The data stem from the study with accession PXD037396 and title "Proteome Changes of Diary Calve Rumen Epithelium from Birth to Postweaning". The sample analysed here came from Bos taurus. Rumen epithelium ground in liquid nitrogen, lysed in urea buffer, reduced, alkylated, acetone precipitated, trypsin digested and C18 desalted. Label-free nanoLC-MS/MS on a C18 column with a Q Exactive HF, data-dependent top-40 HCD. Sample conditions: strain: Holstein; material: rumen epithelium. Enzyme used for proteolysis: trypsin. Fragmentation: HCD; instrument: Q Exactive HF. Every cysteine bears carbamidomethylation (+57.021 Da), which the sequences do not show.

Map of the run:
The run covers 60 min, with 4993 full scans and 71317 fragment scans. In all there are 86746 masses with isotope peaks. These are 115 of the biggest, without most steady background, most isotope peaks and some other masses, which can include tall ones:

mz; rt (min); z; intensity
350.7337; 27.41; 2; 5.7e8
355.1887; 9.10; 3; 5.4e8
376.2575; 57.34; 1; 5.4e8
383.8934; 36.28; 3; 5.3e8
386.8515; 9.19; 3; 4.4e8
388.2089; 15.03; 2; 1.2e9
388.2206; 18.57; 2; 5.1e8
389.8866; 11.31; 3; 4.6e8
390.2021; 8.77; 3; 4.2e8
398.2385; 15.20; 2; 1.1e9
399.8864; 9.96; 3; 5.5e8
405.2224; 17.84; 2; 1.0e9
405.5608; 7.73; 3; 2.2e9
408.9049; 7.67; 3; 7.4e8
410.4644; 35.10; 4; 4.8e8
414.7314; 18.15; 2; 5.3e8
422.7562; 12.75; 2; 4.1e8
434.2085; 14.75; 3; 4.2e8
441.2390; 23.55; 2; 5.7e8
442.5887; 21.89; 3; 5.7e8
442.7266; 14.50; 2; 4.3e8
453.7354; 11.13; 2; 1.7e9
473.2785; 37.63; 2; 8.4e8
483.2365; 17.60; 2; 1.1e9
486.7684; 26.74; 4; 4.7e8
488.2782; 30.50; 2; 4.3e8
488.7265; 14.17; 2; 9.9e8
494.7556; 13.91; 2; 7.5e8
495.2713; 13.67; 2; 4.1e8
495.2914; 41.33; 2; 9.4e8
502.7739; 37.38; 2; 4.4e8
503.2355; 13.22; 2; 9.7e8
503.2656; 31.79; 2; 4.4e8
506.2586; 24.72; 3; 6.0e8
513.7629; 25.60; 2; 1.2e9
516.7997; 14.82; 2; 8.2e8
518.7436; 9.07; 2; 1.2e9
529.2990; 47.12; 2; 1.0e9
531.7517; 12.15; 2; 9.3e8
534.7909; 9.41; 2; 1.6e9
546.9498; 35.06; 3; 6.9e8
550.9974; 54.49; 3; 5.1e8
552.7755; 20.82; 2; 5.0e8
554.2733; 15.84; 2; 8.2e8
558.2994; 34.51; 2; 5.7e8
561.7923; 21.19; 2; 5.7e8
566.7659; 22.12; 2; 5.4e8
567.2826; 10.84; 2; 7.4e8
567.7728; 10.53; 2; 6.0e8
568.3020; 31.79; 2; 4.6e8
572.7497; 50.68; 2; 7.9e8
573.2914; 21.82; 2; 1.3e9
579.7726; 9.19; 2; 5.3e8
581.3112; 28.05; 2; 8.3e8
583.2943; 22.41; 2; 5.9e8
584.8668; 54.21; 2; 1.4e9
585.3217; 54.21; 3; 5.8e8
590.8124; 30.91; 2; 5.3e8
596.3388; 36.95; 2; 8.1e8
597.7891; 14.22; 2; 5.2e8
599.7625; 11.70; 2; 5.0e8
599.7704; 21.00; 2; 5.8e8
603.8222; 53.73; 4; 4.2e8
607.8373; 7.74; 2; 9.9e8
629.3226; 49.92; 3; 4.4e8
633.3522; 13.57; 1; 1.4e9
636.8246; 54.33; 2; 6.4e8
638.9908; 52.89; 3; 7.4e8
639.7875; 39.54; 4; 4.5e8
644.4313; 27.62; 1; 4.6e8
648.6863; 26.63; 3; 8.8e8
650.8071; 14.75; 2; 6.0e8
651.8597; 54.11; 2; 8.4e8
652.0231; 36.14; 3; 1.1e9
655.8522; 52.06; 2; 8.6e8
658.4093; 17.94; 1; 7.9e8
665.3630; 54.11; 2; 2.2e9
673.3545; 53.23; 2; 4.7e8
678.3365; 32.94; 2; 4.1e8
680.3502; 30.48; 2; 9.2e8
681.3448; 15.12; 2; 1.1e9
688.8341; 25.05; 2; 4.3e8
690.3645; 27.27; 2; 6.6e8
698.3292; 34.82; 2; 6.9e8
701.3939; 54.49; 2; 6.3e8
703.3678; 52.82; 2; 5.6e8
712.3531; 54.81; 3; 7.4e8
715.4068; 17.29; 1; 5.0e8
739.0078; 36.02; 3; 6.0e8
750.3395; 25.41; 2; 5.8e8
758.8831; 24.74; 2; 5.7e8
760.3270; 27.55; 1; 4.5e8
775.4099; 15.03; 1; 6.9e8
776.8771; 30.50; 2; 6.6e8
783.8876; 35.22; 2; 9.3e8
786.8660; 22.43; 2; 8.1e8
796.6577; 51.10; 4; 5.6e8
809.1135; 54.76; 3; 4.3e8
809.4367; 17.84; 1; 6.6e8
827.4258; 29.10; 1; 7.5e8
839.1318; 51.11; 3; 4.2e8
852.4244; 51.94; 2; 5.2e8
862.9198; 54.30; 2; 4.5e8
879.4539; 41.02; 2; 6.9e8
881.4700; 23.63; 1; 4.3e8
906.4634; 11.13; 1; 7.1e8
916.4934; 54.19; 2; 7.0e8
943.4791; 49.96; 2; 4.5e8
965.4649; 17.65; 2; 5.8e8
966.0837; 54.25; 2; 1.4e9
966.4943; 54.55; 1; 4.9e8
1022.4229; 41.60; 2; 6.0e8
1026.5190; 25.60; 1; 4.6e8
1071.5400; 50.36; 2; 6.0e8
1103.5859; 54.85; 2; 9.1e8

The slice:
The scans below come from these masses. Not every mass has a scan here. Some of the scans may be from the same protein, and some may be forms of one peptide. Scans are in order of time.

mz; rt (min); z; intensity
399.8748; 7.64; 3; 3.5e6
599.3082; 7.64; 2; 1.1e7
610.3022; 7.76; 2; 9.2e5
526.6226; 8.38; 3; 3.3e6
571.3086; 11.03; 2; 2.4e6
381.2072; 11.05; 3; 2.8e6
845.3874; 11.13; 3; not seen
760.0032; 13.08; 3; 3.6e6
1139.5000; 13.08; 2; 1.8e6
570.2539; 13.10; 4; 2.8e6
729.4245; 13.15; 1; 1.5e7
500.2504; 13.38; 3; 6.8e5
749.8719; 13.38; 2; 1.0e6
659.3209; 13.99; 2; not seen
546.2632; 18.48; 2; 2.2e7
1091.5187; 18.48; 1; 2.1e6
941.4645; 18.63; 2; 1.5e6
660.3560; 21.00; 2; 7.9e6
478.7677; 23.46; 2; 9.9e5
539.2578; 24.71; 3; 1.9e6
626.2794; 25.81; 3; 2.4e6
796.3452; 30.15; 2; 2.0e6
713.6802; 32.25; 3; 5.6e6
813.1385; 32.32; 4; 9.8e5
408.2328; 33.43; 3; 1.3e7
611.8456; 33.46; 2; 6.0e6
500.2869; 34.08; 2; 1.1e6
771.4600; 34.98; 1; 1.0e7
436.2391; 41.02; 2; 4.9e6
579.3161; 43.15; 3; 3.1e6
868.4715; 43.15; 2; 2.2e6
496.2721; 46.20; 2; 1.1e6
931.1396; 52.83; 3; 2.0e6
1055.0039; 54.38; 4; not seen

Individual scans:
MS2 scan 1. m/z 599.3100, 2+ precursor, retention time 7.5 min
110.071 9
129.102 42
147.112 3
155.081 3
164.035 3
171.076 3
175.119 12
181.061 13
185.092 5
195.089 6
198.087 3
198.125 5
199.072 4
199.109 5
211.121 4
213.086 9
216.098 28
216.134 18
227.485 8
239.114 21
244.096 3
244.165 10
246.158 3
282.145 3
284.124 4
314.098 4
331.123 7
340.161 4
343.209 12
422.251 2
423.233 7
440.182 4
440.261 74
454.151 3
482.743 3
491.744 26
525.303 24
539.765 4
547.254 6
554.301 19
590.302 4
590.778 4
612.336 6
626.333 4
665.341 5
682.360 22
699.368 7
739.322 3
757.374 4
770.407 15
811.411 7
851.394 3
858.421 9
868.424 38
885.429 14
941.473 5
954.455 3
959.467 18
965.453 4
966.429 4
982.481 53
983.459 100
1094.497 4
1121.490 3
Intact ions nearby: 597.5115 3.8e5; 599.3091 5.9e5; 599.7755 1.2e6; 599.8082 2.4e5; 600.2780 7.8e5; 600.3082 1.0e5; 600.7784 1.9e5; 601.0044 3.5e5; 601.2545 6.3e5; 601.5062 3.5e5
Ion assignments: y1 +K (147.11); y2 +P (244.17); y5 +PPS (525.30); y6 +S (612.34); y7 +S (699.37); y8 +A (770.41); y9 +D (885.43); y10 +P (982.48); y10++ (491.74); b2 +SK (216.13); b10 (954.46); y1-H2O (129.10); y10-NH3 (965.45); y10-H2O++ (482.74); b2-H2O (198.13); b2-NH3 (199.11); prec-H2O++ (590.30); int(SPP) (282.15); int(PDA) (284.12)
Suggested sequence: SKPDASSPPSPK
Assignment confidence: 0.99

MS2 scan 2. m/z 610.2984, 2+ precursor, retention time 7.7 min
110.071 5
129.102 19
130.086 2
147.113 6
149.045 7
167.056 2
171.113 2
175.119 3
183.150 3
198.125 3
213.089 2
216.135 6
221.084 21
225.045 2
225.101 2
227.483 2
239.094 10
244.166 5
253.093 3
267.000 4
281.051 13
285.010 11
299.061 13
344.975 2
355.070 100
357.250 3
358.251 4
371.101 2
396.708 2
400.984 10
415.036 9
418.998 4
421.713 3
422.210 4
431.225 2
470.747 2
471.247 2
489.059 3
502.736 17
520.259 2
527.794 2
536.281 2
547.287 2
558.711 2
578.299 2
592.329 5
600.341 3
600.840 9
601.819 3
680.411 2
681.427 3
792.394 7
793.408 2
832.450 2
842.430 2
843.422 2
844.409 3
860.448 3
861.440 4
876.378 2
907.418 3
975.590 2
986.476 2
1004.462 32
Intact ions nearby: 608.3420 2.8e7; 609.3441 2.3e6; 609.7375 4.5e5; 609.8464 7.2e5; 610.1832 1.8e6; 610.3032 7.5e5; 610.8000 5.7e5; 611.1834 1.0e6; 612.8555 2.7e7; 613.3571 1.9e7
Ion assignments: -
Suggested sequence: unidentified

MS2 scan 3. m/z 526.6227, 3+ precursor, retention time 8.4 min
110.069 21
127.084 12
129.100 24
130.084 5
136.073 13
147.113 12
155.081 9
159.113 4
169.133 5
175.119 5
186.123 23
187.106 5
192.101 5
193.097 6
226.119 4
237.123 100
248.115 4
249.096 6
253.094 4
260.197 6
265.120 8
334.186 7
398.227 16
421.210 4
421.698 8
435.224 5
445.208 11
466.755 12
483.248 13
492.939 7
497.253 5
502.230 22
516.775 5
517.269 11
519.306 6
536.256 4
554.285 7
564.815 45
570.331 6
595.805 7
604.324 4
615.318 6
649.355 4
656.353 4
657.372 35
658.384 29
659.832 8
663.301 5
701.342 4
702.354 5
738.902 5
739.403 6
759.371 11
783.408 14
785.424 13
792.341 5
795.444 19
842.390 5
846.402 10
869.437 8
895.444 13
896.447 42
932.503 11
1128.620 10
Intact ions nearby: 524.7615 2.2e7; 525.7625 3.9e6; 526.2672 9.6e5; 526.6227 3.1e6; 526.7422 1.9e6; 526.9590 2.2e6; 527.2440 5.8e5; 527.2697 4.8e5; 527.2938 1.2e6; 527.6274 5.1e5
Ion assignments: y1 +K (147.11); y2 +L (260.20); y6 (658.38); y7 +H (795.44); y7++ (398.23); y8 +H (932.50); y8++ (466.76); y10 +PV (1128.62); y10++ (564.82); y12++ +GK (657.37); y13++ +Y (738.90); y13+++ (492.94); b2 +TY (265.12); b7 (783.41); b11++ (595.81); b12++ +Q (659.83); y1-NH3 (130.08); a2 (237.12); int(GK) (186.12); int(PVH) (334.19); immonium H (110.07); immonium Y (136.07); y13++ M+1 (739.40)
Suggested sequence: TYGKPVHHGVNQLK
Assignment confidence: 0.99

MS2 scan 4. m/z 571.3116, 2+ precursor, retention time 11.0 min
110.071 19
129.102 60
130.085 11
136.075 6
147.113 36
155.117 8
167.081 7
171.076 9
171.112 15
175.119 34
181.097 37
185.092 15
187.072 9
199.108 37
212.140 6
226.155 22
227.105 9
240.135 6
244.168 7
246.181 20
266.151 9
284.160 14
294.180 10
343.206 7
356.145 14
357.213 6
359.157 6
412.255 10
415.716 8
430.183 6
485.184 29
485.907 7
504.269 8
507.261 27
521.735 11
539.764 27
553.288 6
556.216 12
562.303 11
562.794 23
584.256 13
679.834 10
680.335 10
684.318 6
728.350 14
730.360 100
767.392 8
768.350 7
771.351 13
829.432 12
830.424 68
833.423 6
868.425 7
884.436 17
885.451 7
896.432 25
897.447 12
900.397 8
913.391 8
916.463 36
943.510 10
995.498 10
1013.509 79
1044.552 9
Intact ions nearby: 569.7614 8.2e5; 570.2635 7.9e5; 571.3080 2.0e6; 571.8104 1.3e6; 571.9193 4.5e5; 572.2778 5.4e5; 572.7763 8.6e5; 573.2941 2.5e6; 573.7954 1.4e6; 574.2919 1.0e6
Ion assignments: y1 +K (147.11); y2 +V (246.18); y4 +EE (504.27); y6 +PE (730.36); y7 +V (829.43); y8 +S (916.46); y9 +P (1013.51); y9++ (507.26); b2 +KP (226.16); b4 +SV (412.26); b7 +PEE (767.39); b8 +E (896.43); b9 +V (995.50); y1-H2O (129.10); y1-NH3 (130.09); y3-H2O (357.21); prec-H2O++ (562.30); prec-NH3++ (562.79); int(PSV-H2O) (266.15); int(PSV) (284.16); int(PEE) (356.15); int(PEEE) (485.18); int(PEEEV) (584.26)
Suggested sequence: KPSVPEEEVK
Assignment confidence: 0.99

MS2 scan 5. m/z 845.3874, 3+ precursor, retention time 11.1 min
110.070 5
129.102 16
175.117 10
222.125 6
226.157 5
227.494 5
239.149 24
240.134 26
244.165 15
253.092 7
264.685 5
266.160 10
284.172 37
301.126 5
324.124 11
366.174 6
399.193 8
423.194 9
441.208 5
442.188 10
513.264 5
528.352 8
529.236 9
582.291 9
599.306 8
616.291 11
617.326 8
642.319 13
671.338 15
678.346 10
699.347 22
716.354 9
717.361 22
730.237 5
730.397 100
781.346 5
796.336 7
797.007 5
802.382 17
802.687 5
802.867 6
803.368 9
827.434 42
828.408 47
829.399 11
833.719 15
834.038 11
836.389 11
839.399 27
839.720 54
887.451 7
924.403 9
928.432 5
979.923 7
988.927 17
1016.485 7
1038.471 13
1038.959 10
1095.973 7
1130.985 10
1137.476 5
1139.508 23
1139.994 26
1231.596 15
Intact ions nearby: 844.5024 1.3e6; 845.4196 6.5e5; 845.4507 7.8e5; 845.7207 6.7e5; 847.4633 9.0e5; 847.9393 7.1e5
Ion assignments: y2 +PK (244.17); y4 +RK (528.35); y4++ (264.69); y7 +EDD (887.45); y8 +E (1016.49); y10 +SQ (1231.60); y10++ (616.29); y12++ +TV (716.35); y14++ +GD (802.38); y16++ +ED (924.40); y17++ +E (988.93); y18++ +V (1038.47); y19++ +D (1095.97); y20++ +S (1139.51); y1-H2O (129.10); y17-H2O++ (979.92); y20-NH3++ (1130.99); b2-H2O (239.15); b2-NH3 (240.13); b4-H2O (441.21); b4-NH3 (442.19); b20-NH3++ (1137.48); prec-H2O+++ (839.40); prec-NH3+++ (839.72)
Suggested sequence: QKSDVEEDGDTVSQEEDDRKPK
Assignment confidence: 0.99

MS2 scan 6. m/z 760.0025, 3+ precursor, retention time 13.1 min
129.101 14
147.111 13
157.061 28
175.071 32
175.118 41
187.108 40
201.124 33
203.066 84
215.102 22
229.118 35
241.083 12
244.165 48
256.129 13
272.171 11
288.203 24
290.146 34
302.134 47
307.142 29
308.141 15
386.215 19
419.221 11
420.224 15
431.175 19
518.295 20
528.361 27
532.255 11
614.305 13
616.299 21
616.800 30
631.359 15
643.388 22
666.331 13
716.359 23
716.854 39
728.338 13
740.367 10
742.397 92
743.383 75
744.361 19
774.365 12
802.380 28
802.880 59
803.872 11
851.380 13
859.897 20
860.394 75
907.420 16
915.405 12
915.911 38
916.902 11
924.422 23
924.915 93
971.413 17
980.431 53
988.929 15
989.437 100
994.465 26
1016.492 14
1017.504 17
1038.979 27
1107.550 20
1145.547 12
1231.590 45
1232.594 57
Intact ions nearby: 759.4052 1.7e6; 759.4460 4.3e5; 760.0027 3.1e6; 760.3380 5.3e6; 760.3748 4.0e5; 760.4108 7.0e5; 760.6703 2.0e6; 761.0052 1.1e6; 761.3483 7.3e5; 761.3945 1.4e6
Relative to scan 5, the neutral mass is about 256.15 Da lighter. Shared peaks include that scan's y4, y8, y10, y10++, y12++, y14++, y16++ and y17++.
Ion assignments: y1 +K (147.11); y2 +P (244.17); y4 +RK (528.36); y5 +D (643.39); y8 +EED (1016.49); y10 +SQ (1231.59); y10++ (616.30); y12++ +TV (716.36); y14++ +GD (802.38); y15++ +D (859.90); y16++ +E (924.42); y17++ +E (988.93); b2 +SD (203.07); b3 +V (302.13); b4 +E (431.18); y1-H2O (129.10); y15-NH3++ (851.38); y16-H2O++ (915.41); y17-NH3++ (980.43); a2 (175.07); y10++ M+1 (616.80); y12++ M+1 (716.85); y8 M+1 (1017.50); y10 M+1 (1232.59)
Suggested sequence: SDVEEDGDTVSQEEDDRKPK
Assignment confidence: 0.99

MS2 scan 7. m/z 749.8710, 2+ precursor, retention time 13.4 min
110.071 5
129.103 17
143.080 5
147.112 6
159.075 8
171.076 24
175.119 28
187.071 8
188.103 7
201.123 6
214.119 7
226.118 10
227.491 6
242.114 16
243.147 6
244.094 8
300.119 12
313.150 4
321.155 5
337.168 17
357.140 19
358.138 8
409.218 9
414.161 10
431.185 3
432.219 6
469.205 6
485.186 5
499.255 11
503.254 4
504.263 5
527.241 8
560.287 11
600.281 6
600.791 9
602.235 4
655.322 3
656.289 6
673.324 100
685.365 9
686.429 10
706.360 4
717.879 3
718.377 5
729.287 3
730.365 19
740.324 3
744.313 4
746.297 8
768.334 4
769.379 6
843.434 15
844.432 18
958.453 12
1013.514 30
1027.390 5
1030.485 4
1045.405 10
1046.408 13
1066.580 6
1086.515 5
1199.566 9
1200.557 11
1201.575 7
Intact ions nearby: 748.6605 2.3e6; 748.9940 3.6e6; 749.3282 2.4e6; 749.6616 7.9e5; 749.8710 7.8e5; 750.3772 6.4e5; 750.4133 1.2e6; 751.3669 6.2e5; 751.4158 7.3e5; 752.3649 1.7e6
Compared with scan 4, this peptide measures about 357.12 Da heavier. The peaks in common include scan 4's y1, y4, y6 and y9. Moved by the same mass: that scan's b4 to 769.38 (b8 here).
Ion assignments: y1 +K (147.11); y4 +EEV (504.26); y6 +PE (730.37); y9 +PSV (1013.51); b3 +GGE (244.09); b4 +N (358.14); b8 (769.38); y1-H2O (129.10); b5-NH3 (469.21)
Suggested sequence: GGENKPSVPEEEVK
Assignment confidence: 0.90

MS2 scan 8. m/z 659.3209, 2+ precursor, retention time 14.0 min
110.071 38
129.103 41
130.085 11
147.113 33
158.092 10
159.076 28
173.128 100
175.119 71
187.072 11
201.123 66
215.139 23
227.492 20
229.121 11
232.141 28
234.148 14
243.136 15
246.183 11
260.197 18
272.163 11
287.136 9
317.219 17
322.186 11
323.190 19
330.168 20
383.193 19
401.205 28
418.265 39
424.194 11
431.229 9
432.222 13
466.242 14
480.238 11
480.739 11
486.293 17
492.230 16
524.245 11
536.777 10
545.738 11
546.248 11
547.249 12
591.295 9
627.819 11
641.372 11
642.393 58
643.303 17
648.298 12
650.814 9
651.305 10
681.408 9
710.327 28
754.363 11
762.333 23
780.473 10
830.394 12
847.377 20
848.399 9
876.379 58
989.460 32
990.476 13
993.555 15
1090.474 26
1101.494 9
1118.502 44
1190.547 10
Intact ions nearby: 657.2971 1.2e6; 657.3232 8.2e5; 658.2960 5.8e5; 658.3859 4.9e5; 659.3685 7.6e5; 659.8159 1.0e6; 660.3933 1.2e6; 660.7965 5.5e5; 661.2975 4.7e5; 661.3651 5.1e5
Ion assignments: y1 +R (175.12); y2 +G (232.14); y4 +YE (524.25); y5 +W (710.33); y6 +H (847.38); y6++ (424.19); y8 +NE (1090.47); y8++ (545.74); y1-NH3 (158.09); b5-NH3 (591.30); prec-NH3++ (650.81); immonium H (110.07)
Suggested sequence: KVNEHWYEGR
Assignment confidence: 0.99

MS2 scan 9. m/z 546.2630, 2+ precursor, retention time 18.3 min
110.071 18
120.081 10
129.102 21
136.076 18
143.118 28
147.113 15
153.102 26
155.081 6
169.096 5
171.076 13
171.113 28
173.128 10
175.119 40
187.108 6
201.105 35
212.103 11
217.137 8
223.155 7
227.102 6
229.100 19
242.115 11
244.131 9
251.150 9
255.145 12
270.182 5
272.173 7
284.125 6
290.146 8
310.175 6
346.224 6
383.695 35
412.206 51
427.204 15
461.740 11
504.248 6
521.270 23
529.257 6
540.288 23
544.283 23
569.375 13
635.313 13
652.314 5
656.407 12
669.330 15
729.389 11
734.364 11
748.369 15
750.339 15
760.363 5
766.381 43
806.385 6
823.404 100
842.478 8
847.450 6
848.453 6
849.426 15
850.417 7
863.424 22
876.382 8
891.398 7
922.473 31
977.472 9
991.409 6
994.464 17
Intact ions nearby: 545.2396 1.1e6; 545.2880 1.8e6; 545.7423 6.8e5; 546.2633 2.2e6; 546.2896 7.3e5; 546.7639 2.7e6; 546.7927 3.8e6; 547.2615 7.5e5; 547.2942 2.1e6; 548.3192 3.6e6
Ion assignments: y1 +K (147.11); y2 +Y (310.18); y4 +PN (521.27); y5 +N (635.31); y6 +D (750.34); y7 +I (863.42); y8 +M (994.46); b2 +PM (229.10); y1-H2O (129.10); y4-NH3 (504.25); a2 (201.11); immonium Y (136.08)
Suggested sequence: PMIDNPNYK
Assignment confidence: 0.99

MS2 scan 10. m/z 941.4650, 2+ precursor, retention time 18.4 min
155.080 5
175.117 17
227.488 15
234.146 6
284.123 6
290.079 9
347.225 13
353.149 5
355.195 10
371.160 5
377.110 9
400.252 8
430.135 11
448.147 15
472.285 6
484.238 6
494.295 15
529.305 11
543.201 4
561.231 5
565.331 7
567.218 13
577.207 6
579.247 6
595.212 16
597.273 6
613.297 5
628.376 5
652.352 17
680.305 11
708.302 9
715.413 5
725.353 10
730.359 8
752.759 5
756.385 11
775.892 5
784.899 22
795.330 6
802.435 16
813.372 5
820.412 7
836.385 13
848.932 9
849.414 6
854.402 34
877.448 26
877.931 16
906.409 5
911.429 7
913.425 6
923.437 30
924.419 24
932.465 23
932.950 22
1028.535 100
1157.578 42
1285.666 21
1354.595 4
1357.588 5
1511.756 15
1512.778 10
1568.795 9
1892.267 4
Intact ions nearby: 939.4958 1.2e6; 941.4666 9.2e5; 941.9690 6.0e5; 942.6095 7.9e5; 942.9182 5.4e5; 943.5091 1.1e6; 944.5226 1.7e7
Ion assignments: y1 +R (175.12); y4 +PLS (472.29); y5 +G (529.31); y6 +V (628.38); y7 +S (715.41); y8 +S (802.44); y10 +PE (1028.54); y11 +E (1157.58); y12 +K (1285.67); y14 +PE (1511.76); y14++ (756.39); y15 +G (1568.80); y15++ (784.90); y16++ +A (820.41); y17++ +G (848.93); y18++ +G (877.45); b6 (371.16); b8 +PE (597.27); b9 +K (725.35); b10 +E (854.40); y15-H2O++ (775.89); b8-H2O (579.25); b10-H2O (836.39); prec-H2O++ (932.47); prec-NH3++ (932.95); int(GP) (155.08); int(GPE) (284.12); int(PEK) (355.20); int(PEKE) (484.24)
Suggested sequence: GAGGAGPEKEPESSVGPLSR
Assignment confidence: 0.99

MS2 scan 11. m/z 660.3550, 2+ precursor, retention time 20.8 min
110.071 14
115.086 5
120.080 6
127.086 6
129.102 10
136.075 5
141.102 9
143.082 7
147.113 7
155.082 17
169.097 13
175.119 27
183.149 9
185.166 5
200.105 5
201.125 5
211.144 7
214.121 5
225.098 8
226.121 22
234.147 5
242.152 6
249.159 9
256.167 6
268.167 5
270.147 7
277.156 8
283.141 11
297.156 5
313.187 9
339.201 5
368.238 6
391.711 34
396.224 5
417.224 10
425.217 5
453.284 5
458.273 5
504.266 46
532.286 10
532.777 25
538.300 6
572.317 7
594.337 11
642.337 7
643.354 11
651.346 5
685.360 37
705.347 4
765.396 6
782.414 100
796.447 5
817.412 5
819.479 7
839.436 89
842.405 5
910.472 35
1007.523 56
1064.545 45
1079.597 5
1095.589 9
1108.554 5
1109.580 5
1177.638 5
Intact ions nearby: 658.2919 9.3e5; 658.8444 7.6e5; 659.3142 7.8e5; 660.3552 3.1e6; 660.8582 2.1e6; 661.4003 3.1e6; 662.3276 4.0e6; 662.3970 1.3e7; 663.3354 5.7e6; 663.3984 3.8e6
Ion assignments: y1 +R (175.12); y4 +P[Oxidation]GL (458.27); y6 +GG (572.32); y7 +P[Oxidation] (685.36); y8 +P (782.41); y8++ (391.71); y9 +G (839.44); y10 +A (910.47); y11 +P (1007.52); y11++ (504.27); y12 +G (1064.55); y12++ (532.78); y13 +L (1177.64); b2 +AA (143.08); b3 +L (256.17); b4 +G (313.19); b7 +PAG (538.30); y8-NH3 (765.40); a2 (115.09); prec-H2O++ (651.35); int(GP-CO) (127.09); int(PA-CO) (141.10); int(GP) (155.08); int(PA) (169.10); int(LGP) (268.17); int(GPAG) (283.14); int(ALGP) (339.20)
Suggested sequence: AALGPAGPP[Oxidation]GGP[Oxidation]GLR
Assignment confidence: 0.75
Runners-up: something unlisted (0.25)

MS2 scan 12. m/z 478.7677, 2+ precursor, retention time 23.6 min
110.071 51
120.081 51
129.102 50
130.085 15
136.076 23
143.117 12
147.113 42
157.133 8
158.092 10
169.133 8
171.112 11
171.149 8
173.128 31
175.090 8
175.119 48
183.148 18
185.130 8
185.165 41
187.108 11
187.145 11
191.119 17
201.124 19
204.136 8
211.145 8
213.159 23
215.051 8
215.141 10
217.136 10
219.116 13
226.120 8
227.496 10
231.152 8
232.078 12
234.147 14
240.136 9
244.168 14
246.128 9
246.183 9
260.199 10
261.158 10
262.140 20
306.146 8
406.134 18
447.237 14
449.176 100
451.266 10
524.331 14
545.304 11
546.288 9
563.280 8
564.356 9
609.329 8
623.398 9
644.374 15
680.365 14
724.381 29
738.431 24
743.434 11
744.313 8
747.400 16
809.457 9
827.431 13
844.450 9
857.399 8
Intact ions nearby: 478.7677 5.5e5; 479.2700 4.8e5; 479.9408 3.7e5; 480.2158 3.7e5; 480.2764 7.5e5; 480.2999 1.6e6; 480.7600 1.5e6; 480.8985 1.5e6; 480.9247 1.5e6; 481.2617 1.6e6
Ion assignments: y1 +R (175.12); y4 +LVH (524.33); y5 +V (623.40); y6 +D (738.43); y7 +A (809.46); b2 +FA (219.12); b5 +DVL (546.29); y1-NH3 (158.09); a2 (191.12); a3 (306.15); immonium H (110.07); immonium F (120.08)
Suggested sequence: FADVLVHR
Assignment confidence: 0.99

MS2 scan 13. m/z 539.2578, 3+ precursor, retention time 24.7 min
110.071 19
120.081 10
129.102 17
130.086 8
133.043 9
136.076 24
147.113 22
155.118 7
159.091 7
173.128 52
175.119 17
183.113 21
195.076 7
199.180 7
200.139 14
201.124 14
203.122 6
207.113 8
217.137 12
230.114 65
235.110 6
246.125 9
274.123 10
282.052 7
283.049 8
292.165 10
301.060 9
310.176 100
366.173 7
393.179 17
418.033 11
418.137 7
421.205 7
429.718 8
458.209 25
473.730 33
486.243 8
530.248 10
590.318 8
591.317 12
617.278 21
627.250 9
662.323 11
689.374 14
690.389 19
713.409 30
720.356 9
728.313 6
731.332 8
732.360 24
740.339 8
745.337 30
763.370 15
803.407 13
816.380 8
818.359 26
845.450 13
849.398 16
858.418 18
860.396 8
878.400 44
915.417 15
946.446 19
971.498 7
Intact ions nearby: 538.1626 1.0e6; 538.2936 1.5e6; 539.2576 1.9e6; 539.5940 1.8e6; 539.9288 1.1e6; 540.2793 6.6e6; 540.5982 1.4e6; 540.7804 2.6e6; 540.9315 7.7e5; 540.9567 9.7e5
Ion assignments: y1 +R (175.12); y4 +HMS (530.25); y5 +S (617.28); y6 +Q (745.34); y7 +I (858.42); y7++ (429.72); y8 +L (971.50); y6-NH3 (728.31); y7-NH3++ (421.21); b5-H2O (627.25); b6-H2O (740.34); a2 (200.14); immonium H (110.07); immonium C(cam) (133.04)
Suggested sequence: QVCEQLIQSHMSR
Assignment confidence: 0.99
Probably mixed in: MPEEMLAEK (2+), giving y1 (147.11); y5 (591.32); y6 (720.36); y7 (849.40); y8 (946.45)

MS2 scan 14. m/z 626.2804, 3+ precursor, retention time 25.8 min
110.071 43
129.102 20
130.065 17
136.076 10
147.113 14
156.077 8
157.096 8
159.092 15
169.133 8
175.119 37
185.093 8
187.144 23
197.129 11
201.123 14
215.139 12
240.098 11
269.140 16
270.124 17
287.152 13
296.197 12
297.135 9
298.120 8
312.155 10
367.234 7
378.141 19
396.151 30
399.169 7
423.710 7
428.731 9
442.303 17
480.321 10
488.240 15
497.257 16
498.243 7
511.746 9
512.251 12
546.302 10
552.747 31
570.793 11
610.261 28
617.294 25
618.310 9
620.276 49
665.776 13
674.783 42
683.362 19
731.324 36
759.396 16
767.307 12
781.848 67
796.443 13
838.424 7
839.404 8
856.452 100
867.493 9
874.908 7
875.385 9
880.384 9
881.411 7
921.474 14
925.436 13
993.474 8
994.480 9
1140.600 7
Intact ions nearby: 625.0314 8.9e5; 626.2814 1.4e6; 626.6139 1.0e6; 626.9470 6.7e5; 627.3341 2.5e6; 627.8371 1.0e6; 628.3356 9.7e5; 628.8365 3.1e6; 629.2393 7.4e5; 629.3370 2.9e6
Ion assignments: y1 +R (175.12); y6++ (423.71); y8++ +EE (552.75); y9++ +D (610.26); y10++ +E (674.78); y11++ +L (731.32); y12++ +T (781.85); y10-H2O++ (665.78); b2-H2O (297.14); b2-NH3 (298.12); b3-NH3 (399.17); b4-NH3 (512.25); a2 (287.15); prec-H2O+++ (620.28); immonium W (159.09)
Suggested sequence: QWTLEDEEEQERER
Assignment confidence: 0.99

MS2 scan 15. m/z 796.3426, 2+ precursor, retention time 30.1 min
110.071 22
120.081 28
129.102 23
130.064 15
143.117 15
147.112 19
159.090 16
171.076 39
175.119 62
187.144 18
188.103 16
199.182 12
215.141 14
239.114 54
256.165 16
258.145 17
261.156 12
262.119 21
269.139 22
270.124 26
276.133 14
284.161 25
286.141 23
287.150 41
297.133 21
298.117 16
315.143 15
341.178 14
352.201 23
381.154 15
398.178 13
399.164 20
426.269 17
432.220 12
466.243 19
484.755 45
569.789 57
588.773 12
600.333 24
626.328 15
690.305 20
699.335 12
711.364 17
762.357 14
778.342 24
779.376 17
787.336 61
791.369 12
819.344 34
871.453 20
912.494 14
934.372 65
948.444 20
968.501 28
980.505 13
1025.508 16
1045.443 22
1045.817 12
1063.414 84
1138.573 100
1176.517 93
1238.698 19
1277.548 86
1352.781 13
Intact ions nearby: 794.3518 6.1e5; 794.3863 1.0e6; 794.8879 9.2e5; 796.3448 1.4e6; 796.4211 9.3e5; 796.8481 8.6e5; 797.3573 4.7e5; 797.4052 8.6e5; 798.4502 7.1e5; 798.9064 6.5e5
Ion assignments: y1 +R (175.12); y3 +QE (432.22); y5 +EE (690.31); y6 +E (819.34); y7 +D (934.37); y8 +E (1063.41); y10 +TL (1277.55); b2 +QW (315.14); b2-H2O (297.13); b2-NH3 (298.12); b3-H2O (398.18); b3-NH3 (399.16); a2 (287.15); prec-H2O++ (787.34); immonium W (159.09)
Suggested sequence: QWTLEDEEEQER
Assignment confidence: 0.99

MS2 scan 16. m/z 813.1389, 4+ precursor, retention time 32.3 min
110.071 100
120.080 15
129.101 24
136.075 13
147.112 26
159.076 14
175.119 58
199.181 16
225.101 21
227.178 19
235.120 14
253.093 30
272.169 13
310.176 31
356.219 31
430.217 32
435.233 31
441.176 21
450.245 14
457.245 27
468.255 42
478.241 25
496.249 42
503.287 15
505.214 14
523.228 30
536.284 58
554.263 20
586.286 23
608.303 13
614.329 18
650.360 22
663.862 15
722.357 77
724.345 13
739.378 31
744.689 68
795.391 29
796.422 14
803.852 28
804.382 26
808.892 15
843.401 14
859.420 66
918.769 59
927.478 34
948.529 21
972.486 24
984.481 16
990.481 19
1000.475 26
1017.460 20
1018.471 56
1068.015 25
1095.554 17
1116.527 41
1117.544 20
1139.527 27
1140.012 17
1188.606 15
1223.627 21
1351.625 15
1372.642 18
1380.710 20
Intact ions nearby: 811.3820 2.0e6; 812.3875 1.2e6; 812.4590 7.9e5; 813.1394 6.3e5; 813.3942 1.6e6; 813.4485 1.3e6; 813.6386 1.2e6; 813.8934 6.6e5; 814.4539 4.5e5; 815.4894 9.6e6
Ion assignments: y1 +R (175.12); y3 +PY (435.23); y4 +T (536.28); y5 +W (722.36); y6 +H (859.42); y6++ (430.22); y7 +I (972.49); y19++ (1068.02); y20++ +P (1116.53); y20+++ (744.69); y26+++ (918.77); b2 +SA (159.08); b5 +LSH (496.25); b11 (1018.47); b18++ (843.40); b24++ (1139.53); y9-NH3++ (586.29); y11-H2O (1372.64); b5-H2O (478.24); b11-H2O (1000.48); a5 (468.26); a11 (990.48); prec-NH3++++ (808.89); int(HP) (235.12); int(PGGSSH) (523.23); immonium H (110.07); immonium Y (136.08)
Suggested sequence: SALSHPGGSSHPPDLGTSSSTTSEIHWTPYR
Assignment confidence: 0.90

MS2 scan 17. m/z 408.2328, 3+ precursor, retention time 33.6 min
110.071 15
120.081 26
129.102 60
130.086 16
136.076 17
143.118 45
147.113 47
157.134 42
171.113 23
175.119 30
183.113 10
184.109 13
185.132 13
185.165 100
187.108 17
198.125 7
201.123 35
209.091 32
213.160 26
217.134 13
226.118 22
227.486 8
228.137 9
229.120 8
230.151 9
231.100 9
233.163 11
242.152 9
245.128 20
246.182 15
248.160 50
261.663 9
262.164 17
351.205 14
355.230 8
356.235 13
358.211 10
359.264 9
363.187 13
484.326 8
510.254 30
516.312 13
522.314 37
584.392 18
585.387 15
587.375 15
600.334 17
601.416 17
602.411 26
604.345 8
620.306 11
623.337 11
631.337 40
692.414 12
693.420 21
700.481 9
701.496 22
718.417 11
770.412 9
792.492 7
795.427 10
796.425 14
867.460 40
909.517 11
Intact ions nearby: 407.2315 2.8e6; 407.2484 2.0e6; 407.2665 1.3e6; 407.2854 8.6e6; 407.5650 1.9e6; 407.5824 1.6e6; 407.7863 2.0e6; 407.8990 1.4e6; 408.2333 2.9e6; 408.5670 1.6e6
Ion assignments: y1 +K (147.11); y2 +T (248.16); y3 +D (363.19); y4 +F (510.25); y5 +I (623.34); y6 +F (770.41); y7 +P (867.46); b2 +LN (228.14); b3 +K (356.24); y1-H2O (129.10); y1-NH3 (130.09); y2-H2O (230.15); int(PFI) (358.21); int(PFIFD) (620.31); immonium F (120.08)
Suggested sequence: LNKPFIFDTK
Assignment confidence: 0.99

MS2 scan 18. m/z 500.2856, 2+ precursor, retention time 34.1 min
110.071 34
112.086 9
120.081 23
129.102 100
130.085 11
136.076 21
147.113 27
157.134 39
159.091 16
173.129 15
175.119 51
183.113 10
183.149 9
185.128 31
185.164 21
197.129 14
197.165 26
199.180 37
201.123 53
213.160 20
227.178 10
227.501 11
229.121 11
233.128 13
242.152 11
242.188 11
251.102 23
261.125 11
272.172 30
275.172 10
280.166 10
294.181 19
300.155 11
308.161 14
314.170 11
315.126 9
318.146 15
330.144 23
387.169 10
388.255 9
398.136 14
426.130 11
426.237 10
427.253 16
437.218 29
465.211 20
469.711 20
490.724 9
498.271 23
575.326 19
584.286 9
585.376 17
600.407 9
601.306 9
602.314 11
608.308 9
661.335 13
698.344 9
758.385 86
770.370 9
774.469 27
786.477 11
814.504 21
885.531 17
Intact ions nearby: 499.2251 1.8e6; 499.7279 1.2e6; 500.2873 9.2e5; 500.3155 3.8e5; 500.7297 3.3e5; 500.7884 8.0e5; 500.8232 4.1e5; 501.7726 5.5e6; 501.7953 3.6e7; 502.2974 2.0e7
Ion assignments: y1 +K (147.11); y2 +F (294.18); y4 +GF (498.27); y5 +Y (661.34); y6 +P (758.39); b2 +KI (242.19); b5++ +PYG (280.17); y1-H2O (129.10); y1-NH3 (130.09); immonium F (120.08); immonium Y (136.08)
Suggested sequence: KIPYGFFK
Assignment confidence: 0.99

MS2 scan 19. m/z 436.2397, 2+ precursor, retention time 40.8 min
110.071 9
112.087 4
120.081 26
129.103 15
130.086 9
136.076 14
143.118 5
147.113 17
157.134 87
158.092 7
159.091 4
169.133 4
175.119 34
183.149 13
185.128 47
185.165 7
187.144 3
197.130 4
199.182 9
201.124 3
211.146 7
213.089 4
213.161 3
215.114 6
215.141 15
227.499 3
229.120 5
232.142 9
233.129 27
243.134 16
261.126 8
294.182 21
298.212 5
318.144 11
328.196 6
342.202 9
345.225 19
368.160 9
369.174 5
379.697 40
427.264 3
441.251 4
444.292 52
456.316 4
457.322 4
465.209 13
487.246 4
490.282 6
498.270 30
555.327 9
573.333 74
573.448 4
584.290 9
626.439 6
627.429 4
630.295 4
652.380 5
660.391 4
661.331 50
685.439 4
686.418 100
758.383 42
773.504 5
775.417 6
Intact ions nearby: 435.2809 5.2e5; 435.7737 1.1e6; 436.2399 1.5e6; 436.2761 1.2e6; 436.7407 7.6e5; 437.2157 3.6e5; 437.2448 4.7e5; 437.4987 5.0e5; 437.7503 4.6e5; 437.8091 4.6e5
Against scan 18, this peptide measures about 128.09 Da lighter. Shared peaks include that scan's y1, y2, y4, y5 and y6.
Ion assignments: y1 +K (147.11); y2 +F (294.18); y3 +F (441.25); y4 +G (498.27); y5 +Y (661.33); y6 +P (758.38); y6++ (379.70); b2 +IP (211.15); y1-H2O (129.10); y1-NH3 (130.09); a2 (183.15); int(PYG) (318.14); int(YGF) (368.16); immonium F (120.08); immonium Y (136.08)
Suggested sequence: IPYGFFK
Assignment confidence: 0.99
Probably mixed in: ALLEVLGR (2+), giving y1 (175.12); b2 (185.13); y2 (232.14); b3 (298.21); y3 (345.23); y4 (444.29); y5 (573.33); y6 (686.42)

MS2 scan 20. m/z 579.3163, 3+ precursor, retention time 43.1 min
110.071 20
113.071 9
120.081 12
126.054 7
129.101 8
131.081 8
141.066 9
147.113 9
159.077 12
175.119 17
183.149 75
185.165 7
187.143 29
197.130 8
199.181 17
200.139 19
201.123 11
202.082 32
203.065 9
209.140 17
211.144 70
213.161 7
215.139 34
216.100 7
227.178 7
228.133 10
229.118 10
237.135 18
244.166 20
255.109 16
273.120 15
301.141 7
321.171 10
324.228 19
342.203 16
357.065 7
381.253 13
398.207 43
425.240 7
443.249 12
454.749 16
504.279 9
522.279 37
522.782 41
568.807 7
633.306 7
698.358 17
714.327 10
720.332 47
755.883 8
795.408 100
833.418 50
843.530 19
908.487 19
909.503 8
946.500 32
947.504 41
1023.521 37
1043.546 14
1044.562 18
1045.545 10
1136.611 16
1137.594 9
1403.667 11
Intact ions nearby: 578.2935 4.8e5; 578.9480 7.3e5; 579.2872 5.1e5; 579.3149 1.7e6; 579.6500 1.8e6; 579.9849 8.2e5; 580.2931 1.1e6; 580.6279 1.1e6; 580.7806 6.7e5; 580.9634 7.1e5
Ion assignments: y1 +R (175.12); y4 +ESL (504.28); y5++ +H (321.17); y6 +G (698.36); y7 +P (795.41); y7++ (398.21); y8 +L (908.49); y8++ (454.75); y9 +D (1023.52); y10 +I (1136.61); y10++ (568.81); b2 +GT (159.08); b3 +N (273.12); b2-H2O (141.07); b3-H2O (255.11); a2 (131.08); int(LID) (342.20); int(TLID) (443.25); immonium H (110.07)
Suggested sequence: GTNLTLIDLPGHESLR
Assignment confidence: 0.99

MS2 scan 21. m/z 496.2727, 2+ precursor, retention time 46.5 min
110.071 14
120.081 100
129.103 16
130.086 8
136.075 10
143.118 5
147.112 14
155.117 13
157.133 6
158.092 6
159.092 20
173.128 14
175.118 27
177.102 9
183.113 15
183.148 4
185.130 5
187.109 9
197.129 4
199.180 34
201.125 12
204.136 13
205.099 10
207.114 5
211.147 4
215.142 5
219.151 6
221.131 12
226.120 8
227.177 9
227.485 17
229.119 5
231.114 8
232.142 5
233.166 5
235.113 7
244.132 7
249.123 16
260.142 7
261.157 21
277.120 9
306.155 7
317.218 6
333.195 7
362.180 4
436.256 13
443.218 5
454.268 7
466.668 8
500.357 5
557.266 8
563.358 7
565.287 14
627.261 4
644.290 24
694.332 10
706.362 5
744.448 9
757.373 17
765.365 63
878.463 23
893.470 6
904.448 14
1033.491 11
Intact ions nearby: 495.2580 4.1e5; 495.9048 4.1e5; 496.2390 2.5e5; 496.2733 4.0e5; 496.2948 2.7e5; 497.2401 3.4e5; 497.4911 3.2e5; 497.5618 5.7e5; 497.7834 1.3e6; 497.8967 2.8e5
Ion assignments: y1 +R (175.12); y2 +G (232.14); y4 +WF (565.29); y5 +E (694.33); y6 +A (765.37); y7 +L (878.46); b2 +IL (227.18); y1-NH3 (158.09); y3-NH3 (362.18); a2 (199.18); immonium F (120.08); immonium W (159.09)
Suggested sequence: ILAEWFGR
Assignment confidence: 0.99
Probably mixed in: FGTFEFLSNHMR (3+), giving b2 (205.10); y3 (443.22); y4 (557.27); y5 (644.29); y7 (904.45); y8 (1033.49)

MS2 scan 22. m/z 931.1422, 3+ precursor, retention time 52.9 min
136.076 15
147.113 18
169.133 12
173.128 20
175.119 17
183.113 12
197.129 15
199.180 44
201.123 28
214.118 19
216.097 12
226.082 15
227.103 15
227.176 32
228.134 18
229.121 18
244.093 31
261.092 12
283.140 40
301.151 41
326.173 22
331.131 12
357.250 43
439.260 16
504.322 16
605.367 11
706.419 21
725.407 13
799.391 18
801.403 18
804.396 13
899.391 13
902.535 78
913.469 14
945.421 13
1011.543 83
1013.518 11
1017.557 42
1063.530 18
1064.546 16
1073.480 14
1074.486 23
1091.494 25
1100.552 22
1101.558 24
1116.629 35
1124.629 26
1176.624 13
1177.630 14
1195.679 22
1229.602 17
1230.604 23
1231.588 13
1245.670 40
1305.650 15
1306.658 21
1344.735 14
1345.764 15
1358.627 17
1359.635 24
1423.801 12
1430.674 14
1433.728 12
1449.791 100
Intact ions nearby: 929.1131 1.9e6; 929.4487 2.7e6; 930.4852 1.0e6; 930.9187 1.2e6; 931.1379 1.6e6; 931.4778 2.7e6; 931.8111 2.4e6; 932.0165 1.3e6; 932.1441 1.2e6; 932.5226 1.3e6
Ion assignments: y1 +K (147.11); y3 +PL (357.25); y4 +F (504.32); y5 +T (605.37); y6 +T (706.42); y8 +PV (902.54); y9 +D (1017.56); y10 +V (1116.63); y11 +E (1245.67); y12 +V (1344.74); b2 +II (227.18); b7 (804.40); b10 +GTE (1091.49); b9-NH3 (945.42); b10-H2O (1073.48); b10-NH3 (1074.49); a2 (199.18); int(ADG) (244.09); immonium Y (136.08)
Suggested sequence: IIYNNADGTEINEVEVDPVTTFPLK
Assignment confidence: 0.99
Probably mixed in: MEGNAEESTLFCFAVR (2+), giving y1 (175.12); b2 (261.09); y6 (799.39); y8 (1013.52); y9 (1100.55); y10 (1229.60)

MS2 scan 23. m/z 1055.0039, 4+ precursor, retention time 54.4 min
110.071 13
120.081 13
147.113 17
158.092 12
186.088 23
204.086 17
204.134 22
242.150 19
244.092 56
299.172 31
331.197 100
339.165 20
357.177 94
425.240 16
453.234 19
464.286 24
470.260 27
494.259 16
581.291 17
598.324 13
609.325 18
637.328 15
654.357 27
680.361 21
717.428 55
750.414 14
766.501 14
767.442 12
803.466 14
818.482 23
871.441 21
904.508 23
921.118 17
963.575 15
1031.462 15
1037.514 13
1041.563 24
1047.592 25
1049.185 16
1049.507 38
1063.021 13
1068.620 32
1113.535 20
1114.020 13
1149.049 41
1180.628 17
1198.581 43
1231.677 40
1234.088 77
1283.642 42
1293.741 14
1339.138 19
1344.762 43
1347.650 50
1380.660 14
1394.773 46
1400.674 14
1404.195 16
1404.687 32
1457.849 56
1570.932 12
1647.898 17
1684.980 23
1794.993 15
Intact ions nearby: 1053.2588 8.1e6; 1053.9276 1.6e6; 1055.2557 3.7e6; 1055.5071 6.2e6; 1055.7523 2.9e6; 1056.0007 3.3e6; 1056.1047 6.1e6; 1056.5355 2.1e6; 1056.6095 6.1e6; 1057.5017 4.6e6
Ion assignments: y7 (803.47); y8 +T (904.51); y9 +H (1041.56); y24++ (1380.66); b2 +NA (186.09); a2 (158.09); immonium H (110.07); immonium F (120.08)
Suggested sequence: NADEKELQEIASEPDSTHVYNVAEFDLMHTVVESLTR
Assignment confidence: 0.60
Runners-up: something unlisted (0.40)

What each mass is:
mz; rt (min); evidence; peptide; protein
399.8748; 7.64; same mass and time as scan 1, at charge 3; SKPDASSPPSPK; CANX
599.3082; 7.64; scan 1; SKPDASSPPSPK; CANX
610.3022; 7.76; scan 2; unassigned; -
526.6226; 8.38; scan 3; TYGKPVHHGVNQLK; RPL15
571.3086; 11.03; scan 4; KPSVPEEEVK; COL14A1
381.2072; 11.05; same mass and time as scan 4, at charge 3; KPSVPEEEVK; COL14A1
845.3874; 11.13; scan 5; QKSDVEEDGDTVSQEEDDRKPK; CANX
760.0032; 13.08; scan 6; SDVEEDGDTVSQEEDDRKPK; CANX
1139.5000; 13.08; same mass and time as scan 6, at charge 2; SDVEEDGDTVSQEEDDRKPK; CANX
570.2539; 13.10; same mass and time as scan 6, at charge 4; SDVEEDGDTVSQEEDDRKPK; CANX
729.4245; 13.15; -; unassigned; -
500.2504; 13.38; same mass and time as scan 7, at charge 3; GGENKPSVPEEEVK; COL14A1
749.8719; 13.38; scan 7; GGENKPSVPEEEVK; COL14A1
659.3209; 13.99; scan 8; KVNEHWYEGR; SORBS3
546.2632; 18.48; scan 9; PMIDNPNYK; CANX
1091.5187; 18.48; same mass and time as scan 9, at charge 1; PMIDNPNYK; CANX
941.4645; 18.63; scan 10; GAGGAGPEKEPESSVGPLSR; LAD1
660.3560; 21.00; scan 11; AALGPAGPP[Oxidation]GGP[Oxidation]GLR (uncertain); COL14A1, if the peptide is right
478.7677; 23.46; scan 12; FADVLVHR; DIS3L2
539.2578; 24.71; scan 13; QVCEQLIQSHMSR; COL14A1
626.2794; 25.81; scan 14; QWTLEDEEEQERER; LAD1
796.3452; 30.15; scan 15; QWTLEDEEEQER; LAD1
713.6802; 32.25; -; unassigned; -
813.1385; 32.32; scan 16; SALSHPGGSSHPPDLGTSSSTTSEIHWTPYR; SORBS3
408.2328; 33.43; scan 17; LNKPFIFDTK; CANX
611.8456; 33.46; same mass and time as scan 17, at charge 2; LNKPFIFDTK; CANX
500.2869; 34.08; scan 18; KIPYGFFK; QSOX1
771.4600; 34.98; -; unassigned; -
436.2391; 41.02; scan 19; IPYGFFK; QSOX1
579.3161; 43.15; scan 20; GTNLTLIDLPGHESLR; Signal recognition particle receptor subunit beta (A0AAA9TYX6)
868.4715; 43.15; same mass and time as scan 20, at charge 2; GTNLTLIDLPGHESLR; Signal recognition particle receptor subunit beta (A0AAA9TYX6)
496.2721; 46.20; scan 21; ILAEWFGR; DIS3L2
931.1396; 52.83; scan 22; IIYNNADGTEINEVEVDPVTTFPLK; COL14A1
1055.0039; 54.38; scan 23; NADEKELQEIASEPDSTHVYNVAEFDLMHTVVESLTR (uncertain); COL14A1, if the peptide is right

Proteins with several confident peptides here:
- Scans 1, 5, 6, 9 and 17: 5 peptides of Calnexin (CANX, A7Z066). These scans cover residues 47-58, 136-145, 373-381 and 553-574 of its 593 residues.
- Scans 4, 7, 13 and 22: 4 peptides of Collagen alpha-1(XIV) chain (COL14A1, E1BA17). These scans cover residues 143-156, 575-599 and 1631-1643 of its 1789 residues. Scans 11 and 23 may belong here too.
- Scans 8 and 16: 2 peptides of Vinexin (SORBS3, A0A3Q1M0U3). These scans cover residues 525-534 and 626-656 of its 866 residues.
- Scans 10, 14 and 15: 3 peptides of Ladinin 1 (LAD1, A0A3S5ZP82). These scans cover residues 17-30 and 251-270 of its 668 residues.
- Scans 12 and 21: 2 peptides of DIS3-like exonuclease 2 (DIS3L2, E1B7R0). These scans cover residues 476-483 and 706-713 of its 882 residues.
- Scans 18 and 19: 2 peptides of Sulfhydryl oxidase (QSOX1, F1MM32). These scans cover residues 366-373 of its 750 residues.